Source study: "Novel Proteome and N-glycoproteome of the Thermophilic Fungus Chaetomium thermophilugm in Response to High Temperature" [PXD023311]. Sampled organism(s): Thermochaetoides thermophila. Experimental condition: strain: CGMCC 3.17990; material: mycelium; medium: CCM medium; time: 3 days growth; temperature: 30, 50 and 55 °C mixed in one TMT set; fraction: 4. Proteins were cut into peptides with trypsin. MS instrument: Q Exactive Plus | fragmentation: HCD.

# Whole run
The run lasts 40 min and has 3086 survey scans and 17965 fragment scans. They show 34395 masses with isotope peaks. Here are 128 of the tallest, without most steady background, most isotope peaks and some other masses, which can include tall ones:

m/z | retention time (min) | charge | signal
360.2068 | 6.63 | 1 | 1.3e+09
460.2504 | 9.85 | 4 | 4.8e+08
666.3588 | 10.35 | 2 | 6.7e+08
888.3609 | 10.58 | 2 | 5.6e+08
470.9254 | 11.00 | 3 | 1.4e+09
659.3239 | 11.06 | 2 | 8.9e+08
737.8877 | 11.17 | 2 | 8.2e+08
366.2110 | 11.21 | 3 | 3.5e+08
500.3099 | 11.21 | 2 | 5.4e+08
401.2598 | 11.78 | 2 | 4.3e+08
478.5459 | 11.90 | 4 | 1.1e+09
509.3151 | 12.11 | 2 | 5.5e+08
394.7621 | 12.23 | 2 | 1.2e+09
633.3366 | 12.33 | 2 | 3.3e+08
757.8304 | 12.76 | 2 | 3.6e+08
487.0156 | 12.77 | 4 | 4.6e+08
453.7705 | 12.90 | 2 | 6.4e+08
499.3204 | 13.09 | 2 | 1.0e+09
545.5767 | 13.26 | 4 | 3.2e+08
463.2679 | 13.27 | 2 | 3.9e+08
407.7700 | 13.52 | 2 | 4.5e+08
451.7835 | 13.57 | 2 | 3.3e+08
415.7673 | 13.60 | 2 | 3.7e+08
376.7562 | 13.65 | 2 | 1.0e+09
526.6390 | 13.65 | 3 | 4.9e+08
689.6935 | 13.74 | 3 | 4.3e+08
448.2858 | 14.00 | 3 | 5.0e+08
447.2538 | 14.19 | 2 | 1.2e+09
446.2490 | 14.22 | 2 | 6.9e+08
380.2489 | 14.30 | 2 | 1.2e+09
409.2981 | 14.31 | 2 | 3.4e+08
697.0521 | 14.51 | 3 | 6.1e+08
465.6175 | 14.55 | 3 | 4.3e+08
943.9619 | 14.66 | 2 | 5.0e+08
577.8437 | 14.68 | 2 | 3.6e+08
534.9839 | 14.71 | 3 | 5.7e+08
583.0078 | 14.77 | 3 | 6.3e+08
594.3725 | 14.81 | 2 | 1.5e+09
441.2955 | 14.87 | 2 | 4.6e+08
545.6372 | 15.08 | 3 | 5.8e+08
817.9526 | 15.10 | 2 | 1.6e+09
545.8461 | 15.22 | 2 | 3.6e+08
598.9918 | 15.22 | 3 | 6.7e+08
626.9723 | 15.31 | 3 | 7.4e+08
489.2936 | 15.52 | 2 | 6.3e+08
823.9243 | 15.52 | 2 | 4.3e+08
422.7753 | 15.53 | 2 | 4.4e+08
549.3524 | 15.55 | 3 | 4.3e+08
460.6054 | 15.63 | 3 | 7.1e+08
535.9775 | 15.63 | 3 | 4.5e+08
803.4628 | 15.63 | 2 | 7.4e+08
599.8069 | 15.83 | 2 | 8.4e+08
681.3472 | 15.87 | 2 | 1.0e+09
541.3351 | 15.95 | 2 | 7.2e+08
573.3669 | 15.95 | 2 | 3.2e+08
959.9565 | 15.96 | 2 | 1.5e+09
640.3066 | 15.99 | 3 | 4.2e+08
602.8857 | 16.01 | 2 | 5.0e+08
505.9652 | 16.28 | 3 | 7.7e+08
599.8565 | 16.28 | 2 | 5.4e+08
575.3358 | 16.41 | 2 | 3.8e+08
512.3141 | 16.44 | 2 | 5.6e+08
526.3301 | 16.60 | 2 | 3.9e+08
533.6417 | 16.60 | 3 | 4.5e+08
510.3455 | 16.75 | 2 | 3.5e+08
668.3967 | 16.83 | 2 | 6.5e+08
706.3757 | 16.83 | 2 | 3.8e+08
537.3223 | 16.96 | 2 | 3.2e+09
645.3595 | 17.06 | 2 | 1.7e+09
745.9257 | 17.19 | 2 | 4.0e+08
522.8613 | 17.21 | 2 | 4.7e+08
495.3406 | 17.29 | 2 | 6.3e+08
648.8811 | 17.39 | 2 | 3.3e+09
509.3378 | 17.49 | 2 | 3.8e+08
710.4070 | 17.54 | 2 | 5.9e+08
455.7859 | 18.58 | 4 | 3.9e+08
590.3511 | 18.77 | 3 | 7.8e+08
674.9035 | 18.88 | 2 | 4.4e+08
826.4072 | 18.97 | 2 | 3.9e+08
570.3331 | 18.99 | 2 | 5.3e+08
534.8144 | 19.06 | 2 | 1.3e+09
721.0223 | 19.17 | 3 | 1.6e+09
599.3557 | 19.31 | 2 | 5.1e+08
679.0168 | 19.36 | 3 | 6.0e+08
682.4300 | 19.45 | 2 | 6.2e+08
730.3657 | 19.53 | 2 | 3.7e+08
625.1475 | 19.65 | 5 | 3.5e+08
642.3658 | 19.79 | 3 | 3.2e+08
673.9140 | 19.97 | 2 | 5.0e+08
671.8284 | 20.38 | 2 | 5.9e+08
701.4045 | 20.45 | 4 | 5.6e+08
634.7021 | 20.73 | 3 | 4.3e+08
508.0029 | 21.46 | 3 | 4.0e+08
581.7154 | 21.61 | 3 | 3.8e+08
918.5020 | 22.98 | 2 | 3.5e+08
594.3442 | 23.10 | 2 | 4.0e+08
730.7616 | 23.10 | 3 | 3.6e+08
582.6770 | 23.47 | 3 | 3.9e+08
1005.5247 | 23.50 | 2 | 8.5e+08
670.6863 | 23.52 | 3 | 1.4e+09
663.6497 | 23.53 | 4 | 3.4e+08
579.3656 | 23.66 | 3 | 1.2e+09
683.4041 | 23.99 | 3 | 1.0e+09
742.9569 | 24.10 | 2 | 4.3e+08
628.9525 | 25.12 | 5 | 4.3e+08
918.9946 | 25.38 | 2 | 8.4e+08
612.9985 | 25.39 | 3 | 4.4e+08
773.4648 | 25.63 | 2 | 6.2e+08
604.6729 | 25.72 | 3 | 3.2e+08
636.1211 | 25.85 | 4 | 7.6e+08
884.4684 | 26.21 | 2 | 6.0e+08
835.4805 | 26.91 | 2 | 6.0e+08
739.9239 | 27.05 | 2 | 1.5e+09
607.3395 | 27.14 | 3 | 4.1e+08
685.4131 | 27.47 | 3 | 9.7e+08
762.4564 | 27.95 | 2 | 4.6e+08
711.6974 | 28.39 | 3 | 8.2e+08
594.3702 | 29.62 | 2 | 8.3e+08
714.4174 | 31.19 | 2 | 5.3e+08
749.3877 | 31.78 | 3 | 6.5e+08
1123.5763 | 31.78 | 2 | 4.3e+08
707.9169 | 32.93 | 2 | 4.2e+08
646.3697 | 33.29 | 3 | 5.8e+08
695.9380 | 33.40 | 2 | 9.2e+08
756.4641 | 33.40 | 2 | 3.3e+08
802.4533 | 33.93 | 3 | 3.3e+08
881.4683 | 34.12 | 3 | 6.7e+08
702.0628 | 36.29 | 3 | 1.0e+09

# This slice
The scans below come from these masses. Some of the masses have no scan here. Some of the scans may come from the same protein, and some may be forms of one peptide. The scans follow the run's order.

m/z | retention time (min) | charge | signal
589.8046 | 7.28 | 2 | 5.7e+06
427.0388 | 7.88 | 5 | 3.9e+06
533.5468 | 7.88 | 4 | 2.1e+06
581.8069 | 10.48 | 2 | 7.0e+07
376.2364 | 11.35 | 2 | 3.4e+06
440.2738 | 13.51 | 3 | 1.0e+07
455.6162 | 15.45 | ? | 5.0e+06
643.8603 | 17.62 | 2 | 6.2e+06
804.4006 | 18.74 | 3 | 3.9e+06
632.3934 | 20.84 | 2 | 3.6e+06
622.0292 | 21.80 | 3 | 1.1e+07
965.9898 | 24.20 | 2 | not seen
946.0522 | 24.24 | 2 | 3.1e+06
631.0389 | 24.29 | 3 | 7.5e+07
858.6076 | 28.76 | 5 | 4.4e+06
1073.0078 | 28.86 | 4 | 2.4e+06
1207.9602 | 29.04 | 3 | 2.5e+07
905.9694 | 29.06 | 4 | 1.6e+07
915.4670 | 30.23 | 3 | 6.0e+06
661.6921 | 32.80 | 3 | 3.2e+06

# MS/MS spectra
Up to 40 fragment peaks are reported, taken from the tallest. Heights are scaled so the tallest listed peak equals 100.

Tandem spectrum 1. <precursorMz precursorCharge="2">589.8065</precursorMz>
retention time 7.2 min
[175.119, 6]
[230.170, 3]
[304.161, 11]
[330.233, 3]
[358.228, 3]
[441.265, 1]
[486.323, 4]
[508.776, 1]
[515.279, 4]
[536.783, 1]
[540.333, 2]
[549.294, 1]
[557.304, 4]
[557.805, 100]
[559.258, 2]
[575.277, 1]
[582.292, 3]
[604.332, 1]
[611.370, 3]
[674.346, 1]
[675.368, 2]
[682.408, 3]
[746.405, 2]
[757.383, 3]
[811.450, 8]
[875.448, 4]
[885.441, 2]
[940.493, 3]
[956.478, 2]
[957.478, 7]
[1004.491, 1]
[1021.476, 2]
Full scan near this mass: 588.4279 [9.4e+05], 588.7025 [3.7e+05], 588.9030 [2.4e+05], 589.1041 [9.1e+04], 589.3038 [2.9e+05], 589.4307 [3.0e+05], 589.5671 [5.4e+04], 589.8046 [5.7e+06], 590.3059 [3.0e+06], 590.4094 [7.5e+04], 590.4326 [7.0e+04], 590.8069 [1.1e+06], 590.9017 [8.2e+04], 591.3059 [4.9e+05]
Peak annotations: 175.12 y1, 304.16 y2, 575.28 y5, 674.35 y6, 358.23 b1, 604.33 b3, 675.37 b4, 746.41 b5, 875.45 b6, 1004.49 b7, 757.38 y7-CH4SO, 441.27 b2-CH4SO, 540.33 b3-CH4SO, 611.37 b4-CH4SO, 682.41 b5-CH4SO, 811.45 b6-CH4SO, 940.49 b7-CH4SO, 330.23 a1, 557.81 precursor-CH4SO++, 230.17 tag ion
ID: [+229.1629]-QM[+15.9949]VAAEER, 0.99

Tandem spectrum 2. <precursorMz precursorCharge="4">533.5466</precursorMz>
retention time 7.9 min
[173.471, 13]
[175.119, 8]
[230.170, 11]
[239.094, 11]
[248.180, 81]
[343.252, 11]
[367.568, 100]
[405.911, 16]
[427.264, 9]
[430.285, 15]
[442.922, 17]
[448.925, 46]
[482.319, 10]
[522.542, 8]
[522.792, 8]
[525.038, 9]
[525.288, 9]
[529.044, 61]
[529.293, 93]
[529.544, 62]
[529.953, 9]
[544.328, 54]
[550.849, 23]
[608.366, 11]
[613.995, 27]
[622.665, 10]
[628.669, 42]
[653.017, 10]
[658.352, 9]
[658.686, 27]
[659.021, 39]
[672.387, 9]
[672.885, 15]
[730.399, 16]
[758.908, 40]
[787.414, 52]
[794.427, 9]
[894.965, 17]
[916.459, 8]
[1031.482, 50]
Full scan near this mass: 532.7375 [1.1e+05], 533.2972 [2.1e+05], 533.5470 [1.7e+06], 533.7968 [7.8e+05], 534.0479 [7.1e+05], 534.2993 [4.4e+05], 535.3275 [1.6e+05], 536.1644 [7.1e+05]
Peak annotations: 175.12 y1, 343.25 b1, 430.29 b2, 544.33 b3, 672.39 b5, 787.41 b6, 916.46 b7, 1031.48 b8, 628.67 b13+++, 230.17 tag ion
ID: [+229.1629]-LSNAGDEDHTTK[+229.1629]RAR via the M+2 peak, 0.90

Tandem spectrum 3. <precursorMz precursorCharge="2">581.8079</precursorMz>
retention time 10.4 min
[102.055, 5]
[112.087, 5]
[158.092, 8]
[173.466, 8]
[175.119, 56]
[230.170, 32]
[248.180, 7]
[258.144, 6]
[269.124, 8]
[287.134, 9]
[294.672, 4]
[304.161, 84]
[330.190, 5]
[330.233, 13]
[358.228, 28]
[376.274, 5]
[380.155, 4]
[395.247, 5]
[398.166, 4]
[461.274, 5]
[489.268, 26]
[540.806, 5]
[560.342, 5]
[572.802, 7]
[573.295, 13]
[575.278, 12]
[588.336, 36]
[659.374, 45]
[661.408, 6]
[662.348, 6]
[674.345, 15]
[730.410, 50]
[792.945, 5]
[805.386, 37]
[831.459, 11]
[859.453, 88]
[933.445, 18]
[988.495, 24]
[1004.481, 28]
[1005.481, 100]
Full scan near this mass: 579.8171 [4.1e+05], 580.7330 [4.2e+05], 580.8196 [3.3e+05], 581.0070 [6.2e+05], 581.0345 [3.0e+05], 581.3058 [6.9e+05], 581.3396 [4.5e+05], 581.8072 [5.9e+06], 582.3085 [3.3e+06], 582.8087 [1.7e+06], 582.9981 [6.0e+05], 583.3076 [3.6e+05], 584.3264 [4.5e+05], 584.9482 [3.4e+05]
Compared with scan 1, the neutral mass is about 16.00 Da lighter. The peaks in common include that scan's b1, y1, y2, y5 and y6. Shifted by that mass: that scan's b3 to 588.34, b4 to 659.37, b5 to 730.41, b6 to 859.45, b7 to 988.50.
Peak annotations: 175.12 y1, 304.16 y2, 575.28 y5, 674.35 y6, 805.39 y7, 358.23 b1, 489.27 b2, 588.34 b3, 659.37 b4, 730.41 b5, 859.45 b6, 988.50 b7, 158.09 y1-NH3, 287.13 y2-NH3, 330.23 a1, 461.27 a2, 560.34 a3, 831.46 a6, 572.80 precursor-H2O++, 573.30 precursor-NH3++, 102.06 E immonium, 112.09 R-NH3 immonium, 230.17 tag ion
ID: [+229.1629]-QMVAAEER, 0.99

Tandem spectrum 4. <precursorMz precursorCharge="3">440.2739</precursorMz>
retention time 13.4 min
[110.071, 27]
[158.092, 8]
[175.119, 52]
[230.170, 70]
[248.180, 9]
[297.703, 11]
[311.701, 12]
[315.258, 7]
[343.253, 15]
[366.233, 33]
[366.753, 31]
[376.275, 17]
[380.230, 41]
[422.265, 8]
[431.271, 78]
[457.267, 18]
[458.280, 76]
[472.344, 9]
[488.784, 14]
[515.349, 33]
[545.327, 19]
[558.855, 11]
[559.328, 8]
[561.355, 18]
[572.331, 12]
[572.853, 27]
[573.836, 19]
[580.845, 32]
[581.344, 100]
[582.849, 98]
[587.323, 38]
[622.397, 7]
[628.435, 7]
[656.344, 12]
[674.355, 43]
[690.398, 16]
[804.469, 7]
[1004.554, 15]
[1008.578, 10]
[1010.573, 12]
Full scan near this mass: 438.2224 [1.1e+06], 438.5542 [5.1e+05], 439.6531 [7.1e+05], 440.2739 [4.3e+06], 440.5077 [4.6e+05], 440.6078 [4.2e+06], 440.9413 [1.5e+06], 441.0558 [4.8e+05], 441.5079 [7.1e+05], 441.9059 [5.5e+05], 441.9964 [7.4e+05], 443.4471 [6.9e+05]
Peak annotations: 175.12 y1, 366.75 y4++, 431.27 y5++, 488.78 y6++, 343.25 b1, 458.28 b2, 587.32 b3, 674.36 b4, 572.85 b6++, 158.09 y1-NH3, 515.35 y2-NH3, 628.44 y3-NH3, 422.27 y5-H2O++, 656.34 b4-H2O, 315.26 a1, 559.33 a3, 230.17 tag ion
ID: [+229.1629]-LDESIK[+229.1629]R, 0.95

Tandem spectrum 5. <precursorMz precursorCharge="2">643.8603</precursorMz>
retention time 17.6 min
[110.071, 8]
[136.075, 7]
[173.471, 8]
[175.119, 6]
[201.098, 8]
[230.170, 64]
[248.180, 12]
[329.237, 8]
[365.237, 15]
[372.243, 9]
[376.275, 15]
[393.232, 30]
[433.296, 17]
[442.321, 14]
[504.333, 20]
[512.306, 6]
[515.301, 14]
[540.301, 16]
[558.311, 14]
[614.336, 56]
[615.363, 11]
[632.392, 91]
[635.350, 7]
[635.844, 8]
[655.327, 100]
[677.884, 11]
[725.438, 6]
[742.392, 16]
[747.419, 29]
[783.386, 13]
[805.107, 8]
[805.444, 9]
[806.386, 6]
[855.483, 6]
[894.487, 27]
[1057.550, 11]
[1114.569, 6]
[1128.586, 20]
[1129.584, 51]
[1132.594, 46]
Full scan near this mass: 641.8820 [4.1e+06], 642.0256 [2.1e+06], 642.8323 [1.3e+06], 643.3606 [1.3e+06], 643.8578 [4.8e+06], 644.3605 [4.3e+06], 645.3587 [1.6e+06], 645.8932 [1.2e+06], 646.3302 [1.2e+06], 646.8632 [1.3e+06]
Peak annotations: 376.28 y1, 433.30 y2, 504.33 y3, 632.39 y4, 747.42 y5, 894.49 y6, 393.23 b1, 540.30 b2, 655.33 b3, 783.39 b4, 615.36 y4-NH3, 365.24 a1, 512.31 a2, 635.35 precursor-NH3++, 136.08 Y immonium, 230.17 tag ion
ID: [+229.1629]-YFN[+0.9840]QAGK[+229.1629], 0.99

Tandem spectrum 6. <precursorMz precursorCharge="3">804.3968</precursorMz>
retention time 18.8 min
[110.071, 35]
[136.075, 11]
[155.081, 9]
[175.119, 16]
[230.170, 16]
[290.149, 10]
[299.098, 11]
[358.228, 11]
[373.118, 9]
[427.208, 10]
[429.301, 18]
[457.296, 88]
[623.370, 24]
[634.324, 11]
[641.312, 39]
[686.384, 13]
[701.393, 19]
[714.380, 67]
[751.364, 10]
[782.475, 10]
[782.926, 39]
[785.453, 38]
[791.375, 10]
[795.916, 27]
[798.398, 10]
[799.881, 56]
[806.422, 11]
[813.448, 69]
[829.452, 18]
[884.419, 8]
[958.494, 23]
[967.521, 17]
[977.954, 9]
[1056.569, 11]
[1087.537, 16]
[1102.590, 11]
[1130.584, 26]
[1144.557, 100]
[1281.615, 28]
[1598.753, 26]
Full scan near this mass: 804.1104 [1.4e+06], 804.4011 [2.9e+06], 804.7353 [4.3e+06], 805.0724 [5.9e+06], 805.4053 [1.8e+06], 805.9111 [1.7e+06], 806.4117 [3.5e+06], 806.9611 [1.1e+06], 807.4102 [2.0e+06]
Peak annotations: 175.12 y1, 701.39 y6, 829.45 y7, 958.49 y8, 1087.54 y9, 1144.56 y10, 1281.62 y11, 641.31 y11++, 1598.75 y14, 799.88 y14++, 977.95 y17++, 358.23 b2, 457.30 b3, 714.38 b5, 813.45 b6, 967.52 b8, 1130.58 b9, 634.32 b10++, 884.42 b15++, 429.30 a3, 686.38 a5, 785.45 a6, 1102.59 a9, 798.40 precursor-H2O+++, 155.08 internal PG, 110.07 H immonium, 136.08 Y immonium, 230.17 tag ion
ID: [+229.1629]-AGVPC[+57.0215]VPGYHGEEQGVEQLR, 0.90

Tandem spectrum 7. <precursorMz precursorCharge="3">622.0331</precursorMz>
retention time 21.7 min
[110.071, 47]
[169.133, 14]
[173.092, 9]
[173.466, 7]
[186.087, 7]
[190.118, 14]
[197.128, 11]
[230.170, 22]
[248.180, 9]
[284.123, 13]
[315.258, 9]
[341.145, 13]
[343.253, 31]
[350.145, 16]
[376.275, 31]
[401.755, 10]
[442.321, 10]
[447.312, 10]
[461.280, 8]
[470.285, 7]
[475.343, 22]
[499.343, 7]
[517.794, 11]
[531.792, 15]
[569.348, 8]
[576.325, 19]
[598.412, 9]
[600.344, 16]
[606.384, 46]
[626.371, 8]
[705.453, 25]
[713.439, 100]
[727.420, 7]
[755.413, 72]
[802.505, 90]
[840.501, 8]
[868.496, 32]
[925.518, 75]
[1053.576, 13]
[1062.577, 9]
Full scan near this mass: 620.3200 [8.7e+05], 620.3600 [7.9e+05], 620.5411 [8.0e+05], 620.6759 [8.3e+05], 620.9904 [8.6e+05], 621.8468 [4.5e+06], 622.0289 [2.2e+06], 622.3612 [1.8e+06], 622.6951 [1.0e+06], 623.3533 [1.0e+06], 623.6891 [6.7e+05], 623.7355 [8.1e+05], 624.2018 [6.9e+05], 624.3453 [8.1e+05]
Peak annotations: 376.28 y1, 475.34 y2, 606.38 y3, 705.45 y4, 802.51 y5, 401.76 y5++, 470.29 y6++, 576.33 y8++, 343.25 b1, 442.32 b2, 499.34 b3, 598.41 b4, 713.44 b5, 925.52 b7, 1062.58 b8, 531.79 b8++, 315.26 a1, 169.13 internal PV-CO, 197.13 internal PV, 350.15 internal PDH, 110.07 H immonium, 230.17 tag ion
ID: [+229.1629]-IVGVDPDHPVMVK[+229.1629], 0.90

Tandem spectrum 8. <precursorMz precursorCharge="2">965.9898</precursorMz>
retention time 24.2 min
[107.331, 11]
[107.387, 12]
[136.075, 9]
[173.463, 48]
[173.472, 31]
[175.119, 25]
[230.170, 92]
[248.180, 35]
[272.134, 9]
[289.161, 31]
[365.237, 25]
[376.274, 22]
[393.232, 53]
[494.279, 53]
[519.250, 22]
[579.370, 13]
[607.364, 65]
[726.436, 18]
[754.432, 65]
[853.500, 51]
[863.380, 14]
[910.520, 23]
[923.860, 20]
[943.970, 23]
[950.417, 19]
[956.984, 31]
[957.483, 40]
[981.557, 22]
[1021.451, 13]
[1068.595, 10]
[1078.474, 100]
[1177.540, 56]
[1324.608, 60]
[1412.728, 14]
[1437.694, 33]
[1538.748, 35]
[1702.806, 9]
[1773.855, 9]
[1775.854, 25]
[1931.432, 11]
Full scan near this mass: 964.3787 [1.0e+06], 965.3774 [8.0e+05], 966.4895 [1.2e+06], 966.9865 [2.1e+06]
Peak annotations: 175.12 y1, 289.16 y2, 519.25 y4, 863.38 y8, 950.42 y9, 1021.45 y10, 1078.47 y11, 1177.54 y12, 1324.61 y13, 1437.69 y14, 1538.75 y15, 393.23 b1, 494.28 b2, 607.36 b3, 754.43 b4, 853.50 b5, 910.52 b6, 981.56 b7, 1068.60 b8, 1412.73 b12, 272.13 y2-NH3, 365.24 a1, 579.37 a3, 726.44 a4, 956.98 precursor-H2O++, 957.48 precursor-NH3++, 136.08 Y immonium, 230.17 tag ion
ID: [+229.1629]-YTLFVGASSGAETENR, 0.99

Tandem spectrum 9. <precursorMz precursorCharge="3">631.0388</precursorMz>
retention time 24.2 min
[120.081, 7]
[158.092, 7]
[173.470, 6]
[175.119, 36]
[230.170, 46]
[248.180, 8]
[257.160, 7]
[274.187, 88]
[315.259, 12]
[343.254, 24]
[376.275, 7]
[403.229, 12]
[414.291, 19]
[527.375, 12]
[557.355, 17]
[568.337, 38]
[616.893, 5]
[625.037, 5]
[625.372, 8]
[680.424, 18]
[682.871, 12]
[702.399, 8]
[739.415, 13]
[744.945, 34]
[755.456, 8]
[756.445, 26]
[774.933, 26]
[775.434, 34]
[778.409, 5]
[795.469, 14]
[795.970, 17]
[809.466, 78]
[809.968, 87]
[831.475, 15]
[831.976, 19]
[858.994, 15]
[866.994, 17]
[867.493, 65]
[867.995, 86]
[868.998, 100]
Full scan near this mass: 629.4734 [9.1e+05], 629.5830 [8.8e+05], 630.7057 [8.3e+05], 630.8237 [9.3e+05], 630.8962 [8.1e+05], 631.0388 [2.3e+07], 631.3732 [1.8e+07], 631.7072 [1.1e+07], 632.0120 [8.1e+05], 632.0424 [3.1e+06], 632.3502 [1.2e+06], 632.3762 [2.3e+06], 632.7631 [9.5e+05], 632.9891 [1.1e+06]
Peak annotations: 175.12 y1, 274.19 y2, 403.23 y3, 778.41 y6, 568.34 y7++, 682.87 y10++, 739.42 y11++, 774.93 y12++, 343.25 b1, 414.29 b2, 527.38 b3, 756.45 b6, 557.36 b7++, 680.42 b9++, 744.95 b10++, 809.47 b11++, 858.99 b12++, 158.09 y1-NH3, 257.16 y2-NH3, 315.26 a1, 625.04 precursor-H2O+++, 120.08 F immonium, 230.17 tag ion, 625.37 precursor-H2O+++ 13C, 775.43 y12++ 13C, 809.97 b11++ 13C
ID: [+229.1629]-LALGGDK[+229.1629]FVEEVR, 0.99

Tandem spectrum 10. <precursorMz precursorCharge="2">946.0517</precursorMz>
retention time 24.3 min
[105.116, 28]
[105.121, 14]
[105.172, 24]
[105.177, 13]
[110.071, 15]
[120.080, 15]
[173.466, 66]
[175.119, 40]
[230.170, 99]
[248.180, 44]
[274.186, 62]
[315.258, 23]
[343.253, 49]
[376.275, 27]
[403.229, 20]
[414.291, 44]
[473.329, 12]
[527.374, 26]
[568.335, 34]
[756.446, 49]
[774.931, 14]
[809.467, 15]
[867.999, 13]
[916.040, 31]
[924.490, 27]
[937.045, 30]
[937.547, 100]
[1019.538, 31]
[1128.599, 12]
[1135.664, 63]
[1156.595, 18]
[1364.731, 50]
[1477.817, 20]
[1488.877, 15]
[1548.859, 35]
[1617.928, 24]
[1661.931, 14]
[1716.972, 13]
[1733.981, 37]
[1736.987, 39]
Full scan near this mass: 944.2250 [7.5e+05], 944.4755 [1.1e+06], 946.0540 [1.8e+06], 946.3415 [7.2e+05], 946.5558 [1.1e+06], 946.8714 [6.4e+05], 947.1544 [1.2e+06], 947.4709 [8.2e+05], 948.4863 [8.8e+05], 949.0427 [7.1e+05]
The same neutral mass as scan 9, at another charge and at about the same time. Recurring here: that scan's b3, b6, b11++, y1, y2, y3, y7++ and y12++.
Peak annotations: 175.12 y1, 274.19 y2, 403.23 y3, 1135.66 y7, 568.34 y7++, 1364.73 y10, 1477.82 y11, 1548.86 y12, 774.93 y12++, 343.25 b1, 414.29 b2, 527.37 b3, 756.45 b6, 1488.88 b10, 1617.93 b11, 809.47 b11++, 315.26 a1, 937.05 precursor-H2O++, 937.55 precursor-NH3++, 120.08 F immonium, 230.17 tag ion
ID: [+229.1629]-LALGGDK[+229.1629]FVEEVR, 0.99

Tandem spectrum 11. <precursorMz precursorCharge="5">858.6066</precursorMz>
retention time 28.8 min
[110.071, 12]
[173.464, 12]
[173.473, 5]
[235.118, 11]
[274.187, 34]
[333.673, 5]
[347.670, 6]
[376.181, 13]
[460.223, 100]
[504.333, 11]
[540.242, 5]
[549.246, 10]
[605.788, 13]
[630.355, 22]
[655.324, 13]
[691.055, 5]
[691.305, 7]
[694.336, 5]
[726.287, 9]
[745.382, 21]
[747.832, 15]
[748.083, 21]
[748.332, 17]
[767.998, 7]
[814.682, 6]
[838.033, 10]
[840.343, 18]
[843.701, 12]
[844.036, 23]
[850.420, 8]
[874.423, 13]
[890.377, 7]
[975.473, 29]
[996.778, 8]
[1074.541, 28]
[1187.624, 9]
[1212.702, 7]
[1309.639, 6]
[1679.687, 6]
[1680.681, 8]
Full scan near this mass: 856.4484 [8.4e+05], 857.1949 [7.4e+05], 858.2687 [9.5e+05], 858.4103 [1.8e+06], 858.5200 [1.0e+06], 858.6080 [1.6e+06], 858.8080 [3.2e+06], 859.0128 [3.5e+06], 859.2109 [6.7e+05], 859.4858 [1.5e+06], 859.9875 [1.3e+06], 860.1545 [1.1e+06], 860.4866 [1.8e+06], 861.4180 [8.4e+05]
Peak annotations: 274.19 y2, 630.36 y6, 745.38 y7, 874.42 y8, 975.47 y9, 1074.54 y10, 1187.62 y11, 460.22 b2, 694.34 b4, 347.67 b4++, 376.18 b5++, 850.42 b6, 549.25 b8++, 605.79 b9++, 1309.64 b10, 655.32 b10++, 996.78 b24+++, 540.24 b8-H2O++, 235.12 internal PH, 110.07 H immonium
ID: [+229.1629]-DDPHGVSC[+57.0215]IVPMC[+57.0215]THVDQTEHDLDIIVTEN[+0.9840]GLADVR via the M+1 peak, 0.90

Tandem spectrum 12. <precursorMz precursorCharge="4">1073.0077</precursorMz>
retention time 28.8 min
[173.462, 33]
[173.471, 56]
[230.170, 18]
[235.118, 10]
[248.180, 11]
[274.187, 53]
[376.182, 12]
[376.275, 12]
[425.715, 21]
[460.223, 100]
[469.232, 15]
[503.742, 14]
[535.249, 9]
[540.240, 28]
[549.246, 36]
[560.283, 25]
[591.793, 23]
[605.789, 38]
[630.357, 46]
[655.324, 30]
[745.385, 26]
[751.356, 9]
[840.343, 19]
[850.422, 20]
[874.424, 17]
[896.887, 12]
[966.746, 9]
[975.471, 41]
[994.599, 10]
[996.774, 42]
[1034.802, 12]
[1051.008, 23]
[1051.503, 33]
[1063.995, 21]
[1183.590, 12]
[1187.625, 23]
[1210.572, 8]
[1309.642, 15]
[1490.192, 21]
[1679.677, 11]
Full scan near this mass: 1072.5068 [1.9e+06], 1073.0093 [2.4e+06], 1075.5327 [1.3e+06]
Peak annotations: 274.19 y2, 630.36 y6, 745.39 y7, 874.42 y8, 975.47 y9, 1187.63 y11, 1490.19 y26++, 460.22 b2, 751.36 b5, 376.18 b5++, 850.42 b6, 425.72 b6++, 469.23 b7++, 549.25 b8++, 1210.57 b9, 605.79 b9++, 1309.64 b10, 655.32 b10++, 996.77 b24+++, 540.24 b8-H2O++, 235.12 internal PH, 230.17 tag ion
ID: [+229.1629]-DDPHGVSC[+57.0215]IVPMC[+57.0215]THVDQTEHDLDIIVTEN[+0.9840]GLADVR via the M+1 peak, 0.90

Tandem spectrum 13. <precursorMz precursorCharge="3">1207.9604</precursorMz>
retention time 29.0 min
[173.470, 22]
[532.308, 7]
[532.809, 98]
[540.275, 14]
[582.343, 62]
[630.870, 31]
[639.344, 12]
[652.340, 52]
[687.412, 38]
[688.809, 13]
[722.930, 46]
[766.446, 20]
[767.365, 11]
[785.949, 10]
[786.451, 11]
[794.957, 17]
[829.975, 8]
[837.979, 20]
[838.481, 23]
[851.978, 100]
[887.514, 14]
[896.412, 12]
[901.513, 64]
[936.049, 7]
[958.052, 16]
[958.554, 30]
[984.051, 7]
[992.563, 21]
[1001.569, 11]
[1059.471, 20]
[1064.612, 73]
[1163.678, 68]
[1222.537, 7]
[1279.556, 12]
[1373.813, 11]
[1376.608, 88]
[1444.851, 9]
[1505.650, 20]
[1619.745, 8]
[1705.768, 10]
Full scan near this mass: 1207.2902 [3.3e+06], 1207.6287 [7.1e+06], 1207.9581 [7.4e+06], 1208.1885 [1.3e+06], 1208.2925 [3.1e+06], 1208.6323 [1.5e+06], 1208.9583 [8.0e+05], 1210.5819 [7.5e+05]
Peak annotations: 652.34 y6, 767.37 y7, 896.41 y8, 1059.47 y9, 1222.54 y10, 1279.56 y11, 1376.61 y12, 688.81 y12++, 1505.65 y13, 1705.77 y15, 1064.61 b5, 532.81 b5++, 1163.68 b6, 582.34 b6++, 630.87 b7++, 1373.81 b8, 687.41 b8++, 1444.85 b9, 722.93 b9++, 766.45 b10++, 794.96 b11++, 851.98 b12++, 901.51 b13++, 958.05 b14++, 1001.57 b15++, 785.95 b11-H2O++, 992.56 b15-H2O++, 540.28 internal PLASGN, 786.45 b11-H2O++ 13C, 958.55 b14++ 13C
ID: [+229.1629]-K[+229.1629]QYADVPLASGNVLSIEPGYYEDGSYGIR via the M+2 peak, 0.99

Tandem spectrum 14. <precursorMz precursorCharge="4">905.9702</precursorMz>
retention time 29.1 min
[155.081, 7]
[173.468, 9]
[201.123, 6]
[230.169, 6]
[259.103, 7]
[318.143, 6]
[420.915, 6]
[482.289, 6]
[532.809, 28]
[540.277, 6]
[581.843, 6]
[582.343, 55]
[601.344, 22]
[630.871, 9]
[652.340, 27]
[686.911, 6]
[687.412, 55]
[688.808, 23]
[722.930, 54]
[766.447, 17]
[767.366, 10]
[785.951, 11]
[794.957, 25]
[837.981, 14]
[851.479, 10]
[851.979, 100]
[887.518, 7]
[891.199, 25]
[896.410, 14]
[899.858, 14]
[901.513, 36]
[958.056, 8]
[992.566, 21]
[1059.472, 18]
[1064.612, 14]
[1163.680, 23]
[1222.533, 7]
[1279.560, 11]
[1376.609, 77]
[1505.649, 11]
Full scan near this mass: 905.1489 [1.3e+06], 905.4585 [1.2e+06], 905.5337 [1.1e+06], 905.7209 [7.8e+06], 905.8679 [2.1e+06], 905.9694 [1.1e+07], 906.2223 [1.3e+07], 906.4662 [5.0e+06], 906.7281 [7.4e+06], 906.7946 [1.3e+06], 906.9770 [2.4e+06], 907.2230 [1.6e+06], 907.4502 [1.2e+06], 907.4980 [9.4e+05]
Peak annotations: 652.34 y6, 767.37 y7, 896.41 y8, 1059.47 y9, 1222.53 y10, 1279.56 y11, 1376.61 y12, 688.81 y12++, 1505.65 y13, 1064.61 b5, 532.81 b5++, 1163.68 b6, 582.34 b6++, 630.87 b7++, 687.41 b8++, 722.93 b9++, 766.45 b10++, 794.96 b11++, 851.98 b12++, 901.51 b13++, 958.06 b14++, 785.95 b11-H2O++, 992.57 b15-H2O++, 155.08 internal PG, 201.12 internal LS, 259.10 internal SGN, 318.14 internal PGY, 540.28 internal PLASGN, 230.17 tag ion
ID: [+229.1629]-K[+229.1629]QYADVPLASGNVLSIEPGYYEDGSYGIR via the M+1 peak, 0.99

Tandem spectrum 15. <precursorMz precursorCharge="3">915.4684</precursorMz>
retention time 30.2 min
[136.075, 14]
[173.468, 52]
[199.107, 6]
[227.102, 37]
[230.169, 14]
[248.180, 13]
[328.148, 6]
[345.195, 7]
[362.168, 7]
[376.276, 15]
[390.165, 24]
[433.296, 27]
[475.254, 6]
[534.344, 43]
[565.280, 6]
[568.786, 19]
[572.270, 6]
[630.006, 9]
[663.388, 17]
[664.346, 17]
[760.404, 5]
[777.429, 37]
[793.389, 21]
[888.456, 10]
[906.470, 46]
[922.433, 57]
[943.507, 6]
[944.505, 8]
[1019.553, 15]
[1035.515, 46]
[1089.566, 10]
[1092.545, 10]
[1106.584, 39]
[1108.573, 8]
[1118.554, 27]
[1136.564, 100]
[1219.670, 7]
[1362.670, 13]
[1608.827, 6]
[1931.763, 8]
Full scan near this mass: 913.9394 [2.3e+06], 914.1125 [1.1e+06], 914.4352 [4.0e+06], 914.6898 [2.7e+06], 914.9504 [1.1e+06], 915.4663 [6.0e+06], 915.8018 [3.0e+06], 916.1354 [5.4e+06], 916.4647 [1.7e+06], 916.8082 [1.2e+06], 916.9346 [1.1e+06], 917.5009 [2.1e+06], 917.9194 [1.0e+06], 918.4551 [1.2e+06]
Peak annotations: 376.28 y1, 433.30 y2, 534.34 y3, 663.39 y4, 777.43 y5, 906.47 y6, 1019.55 y7, 1106.58 y8, 1219.67 y9, 1608.83 y12, 345.20 b1, 565.28 b3, 664.35 b4, 793.39 b5, 922.43 b6, 1035.52 b7, 1136.56 b8, 1362.67 b10, 760.40 y5-NH3, 888.46 y6-H2O, 1089.57 y8-NH3, 1118.55 b8-H2O, 1108.57 a8, 199.11 internal TP, 227.10 internal PE, 328.15 internal TPE, 390.17 internal PEY, 136.08 Y immonium, 230.17 tag ion
ID: [+229.1629]-DYGVEELTPEYISIENETGK[+229.1629], 0.99

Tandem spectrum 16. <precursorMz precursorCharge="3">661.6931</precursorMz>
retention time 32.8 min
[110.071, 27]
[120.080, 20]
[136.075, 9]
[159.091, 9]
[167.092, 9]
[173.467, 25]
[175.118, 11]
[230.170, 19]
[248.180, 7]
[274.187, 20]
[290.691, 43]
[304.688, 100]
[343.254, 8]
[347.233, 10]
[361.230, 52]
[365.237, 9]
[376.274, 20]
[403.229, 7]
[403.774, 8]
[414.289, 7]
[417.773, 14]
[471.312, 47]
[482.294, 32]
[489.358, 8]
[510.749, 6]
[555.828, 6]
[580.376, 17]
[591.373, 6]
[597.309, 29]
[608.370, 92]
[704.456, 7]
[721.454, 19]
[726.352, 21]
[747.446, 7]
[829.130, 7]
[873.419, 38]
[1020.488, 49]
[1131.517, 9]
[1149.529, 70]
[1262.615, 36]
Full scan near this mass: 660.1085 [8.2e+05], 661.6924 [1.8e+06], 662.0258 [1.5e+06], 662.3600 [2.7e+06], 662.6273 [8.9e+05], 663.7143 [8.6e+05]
Peak annotations: 175.12 y1, 274.19 y2, 403.23 y3, 597.31 y4, 726.35 y5, 873.42 y6, 1020.49 y7, 510.75 y7++, 1149.53 y8, 1262.62 y9, 343.25 b1, 414.29 b2, 471.31 b3, 608.37 b4, 304.69 b4++, 721.45 b5, 361.23 b5++, 417.77 b6++, 482.29 b7++, 555.83 b8++, 1131.52 y8-H2O, 580.38 a4, 110.07 H immonium, 120.08 F immonium, 230.17 tag ion
ID: [+229.1629]-IAGHLIEFFEH[+57.0215]EVR, 0.90

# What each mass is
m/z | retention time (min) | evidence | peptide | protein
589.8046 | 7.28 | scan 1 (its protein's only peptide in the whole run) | [+229.1629]-QM[+15.9949]VAAEER | Putative mitochondrion protein (G0SCR7) (rests on one peptide)
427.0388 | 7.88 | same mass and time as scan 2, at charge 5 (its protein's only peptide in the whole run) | [+229.1629]-LSNAGDEDHTTK[+229.1629]RAR via the M+2 peak | Terpene cyclase/mutase family member (G0S783) (rests on one peptide)
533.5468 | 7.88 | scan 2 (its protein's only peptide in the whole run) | [+229.1629]-LSNAGDEDHTTK[+229.1629]RAR via the M+2 peak | Terpene cyclase/mutase family member (G0S783) (rests on one peptide)
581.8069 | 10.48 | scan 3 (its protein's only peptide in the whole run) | [+229.1629]-QMVAAEER | Putative mitochondrion protein (G0SCR7) (rests on one peptide)
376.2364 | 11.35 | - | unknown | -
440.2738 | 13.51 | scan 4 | [+229.1629]-LDESIK[+229.1629]R | Probable Xaa-Pro aminopeptidase P (G0S4E0)
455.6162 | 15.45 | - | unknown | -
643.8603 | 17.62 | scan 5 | [+229.1629]-YFN[+0.9840]QAGK[+229.1629] | Probable Xaa-Pro aminopeptidase P (G0S4E0)
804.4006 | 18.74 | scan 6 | [+229.1629]-AGVPC[+57.0215]VPGYHGEEQGVEQLR | Acetyl-CoA hydrolase (G0S1X1)
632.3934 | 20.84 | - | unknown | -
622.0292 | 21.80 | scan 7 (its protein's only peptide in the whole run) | [+229.1629]-IVGVDPDHPVMVK[+229.1629] | Terpene cyclase/mutase family member (G0S783) (rests on one peptide)
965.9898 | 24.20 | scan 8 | [+229.1629]-YTLFVGASSGAETENR | Acetyl-CoA hydrolase (G0S1X1)
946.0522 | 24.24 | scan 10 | [+229.1629]-LALGGDK[+229.1629]FVEEVR | Probable Xaa-Pro aminopeptidase P (G0S4E0)
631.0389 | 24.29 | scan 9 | [+229.1629]-LALGGDK[+229.1629]FVEEVR | Probable Xaa-Pro aminopeptidase P (G0S4E0)
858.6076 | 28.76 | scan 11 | [+229.1629]-DDPHGVSC[+57.0215]IVPMC[+57.0215]THVDQTEHDLDIIVTEN[+0.9840]GLADVR via the M+1 peak | Acetyl-CoA hydrolase (G0S1X1)
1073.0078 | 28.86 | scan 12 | [+229.1629]-DDPHGVSC[+57.0215]IVPMC[+57.0215]THVDQTEHDLDIIVTEN[+0.9840]GLADVR via the M+1 peak | Acetyl-CoA hydrolase (G0S1X1)
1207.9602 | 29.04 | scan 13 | [+229.1629]-K[+229.1629]QYADVPLASGNVLSIEPGYYEDGSYGIR via the M+2 peak | Probable Xaa-Pro aminopeptidase P (G0S4E0)
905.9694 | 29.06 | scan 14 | [+229.1629]-K[+229.1629]QYADVPLASGNVLSIEPGYYEDGSYGIR via the M+1 peak | Probable Xaa-Pro aminopeptidase P (G0S4E0)
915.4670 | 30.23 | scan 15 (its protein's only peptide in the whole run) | [+229.1629]-DYGVEELTPEYISIENETGK[+229.1629] | Putative phosphatidylinositol transporter protein (G0SHD5) (rests on one peptide)
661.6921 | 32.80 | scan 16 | [+229.1629]-IAGHLIEFFEH[+57.0215]EVR | Acetyl-CoA hydrolase (G0S1X1)

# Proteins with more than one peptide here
- Scans 2 and 7: 2 peptides of Terpene cyclase/mutase family member (CTHT_0027770, G0S783, Chaetomium thermophilum). These scans cover residues 27-41 and 191-203 of its 758 residues.
- Scans 4, 5, 9, 10, 13 and 14: 4 peptides of Probable Xaa-Pro aminopeptidase P (CTHT_0022480, G0S4E0, Chaetomium thermophilum). These scans cover residues 172-178, 226-232, 394-406 and 604-632 of its 714 residues.
- Scans 6, 8, 11, 12 and 16: 4 peptides of Acetyl-CoA hydrolase (CTHT_0015140, G0S1X1, Chaetomium thermophilum). These scans cover residues 71-86, 252-265, 421-456 and 816-835 of its 1587 residues.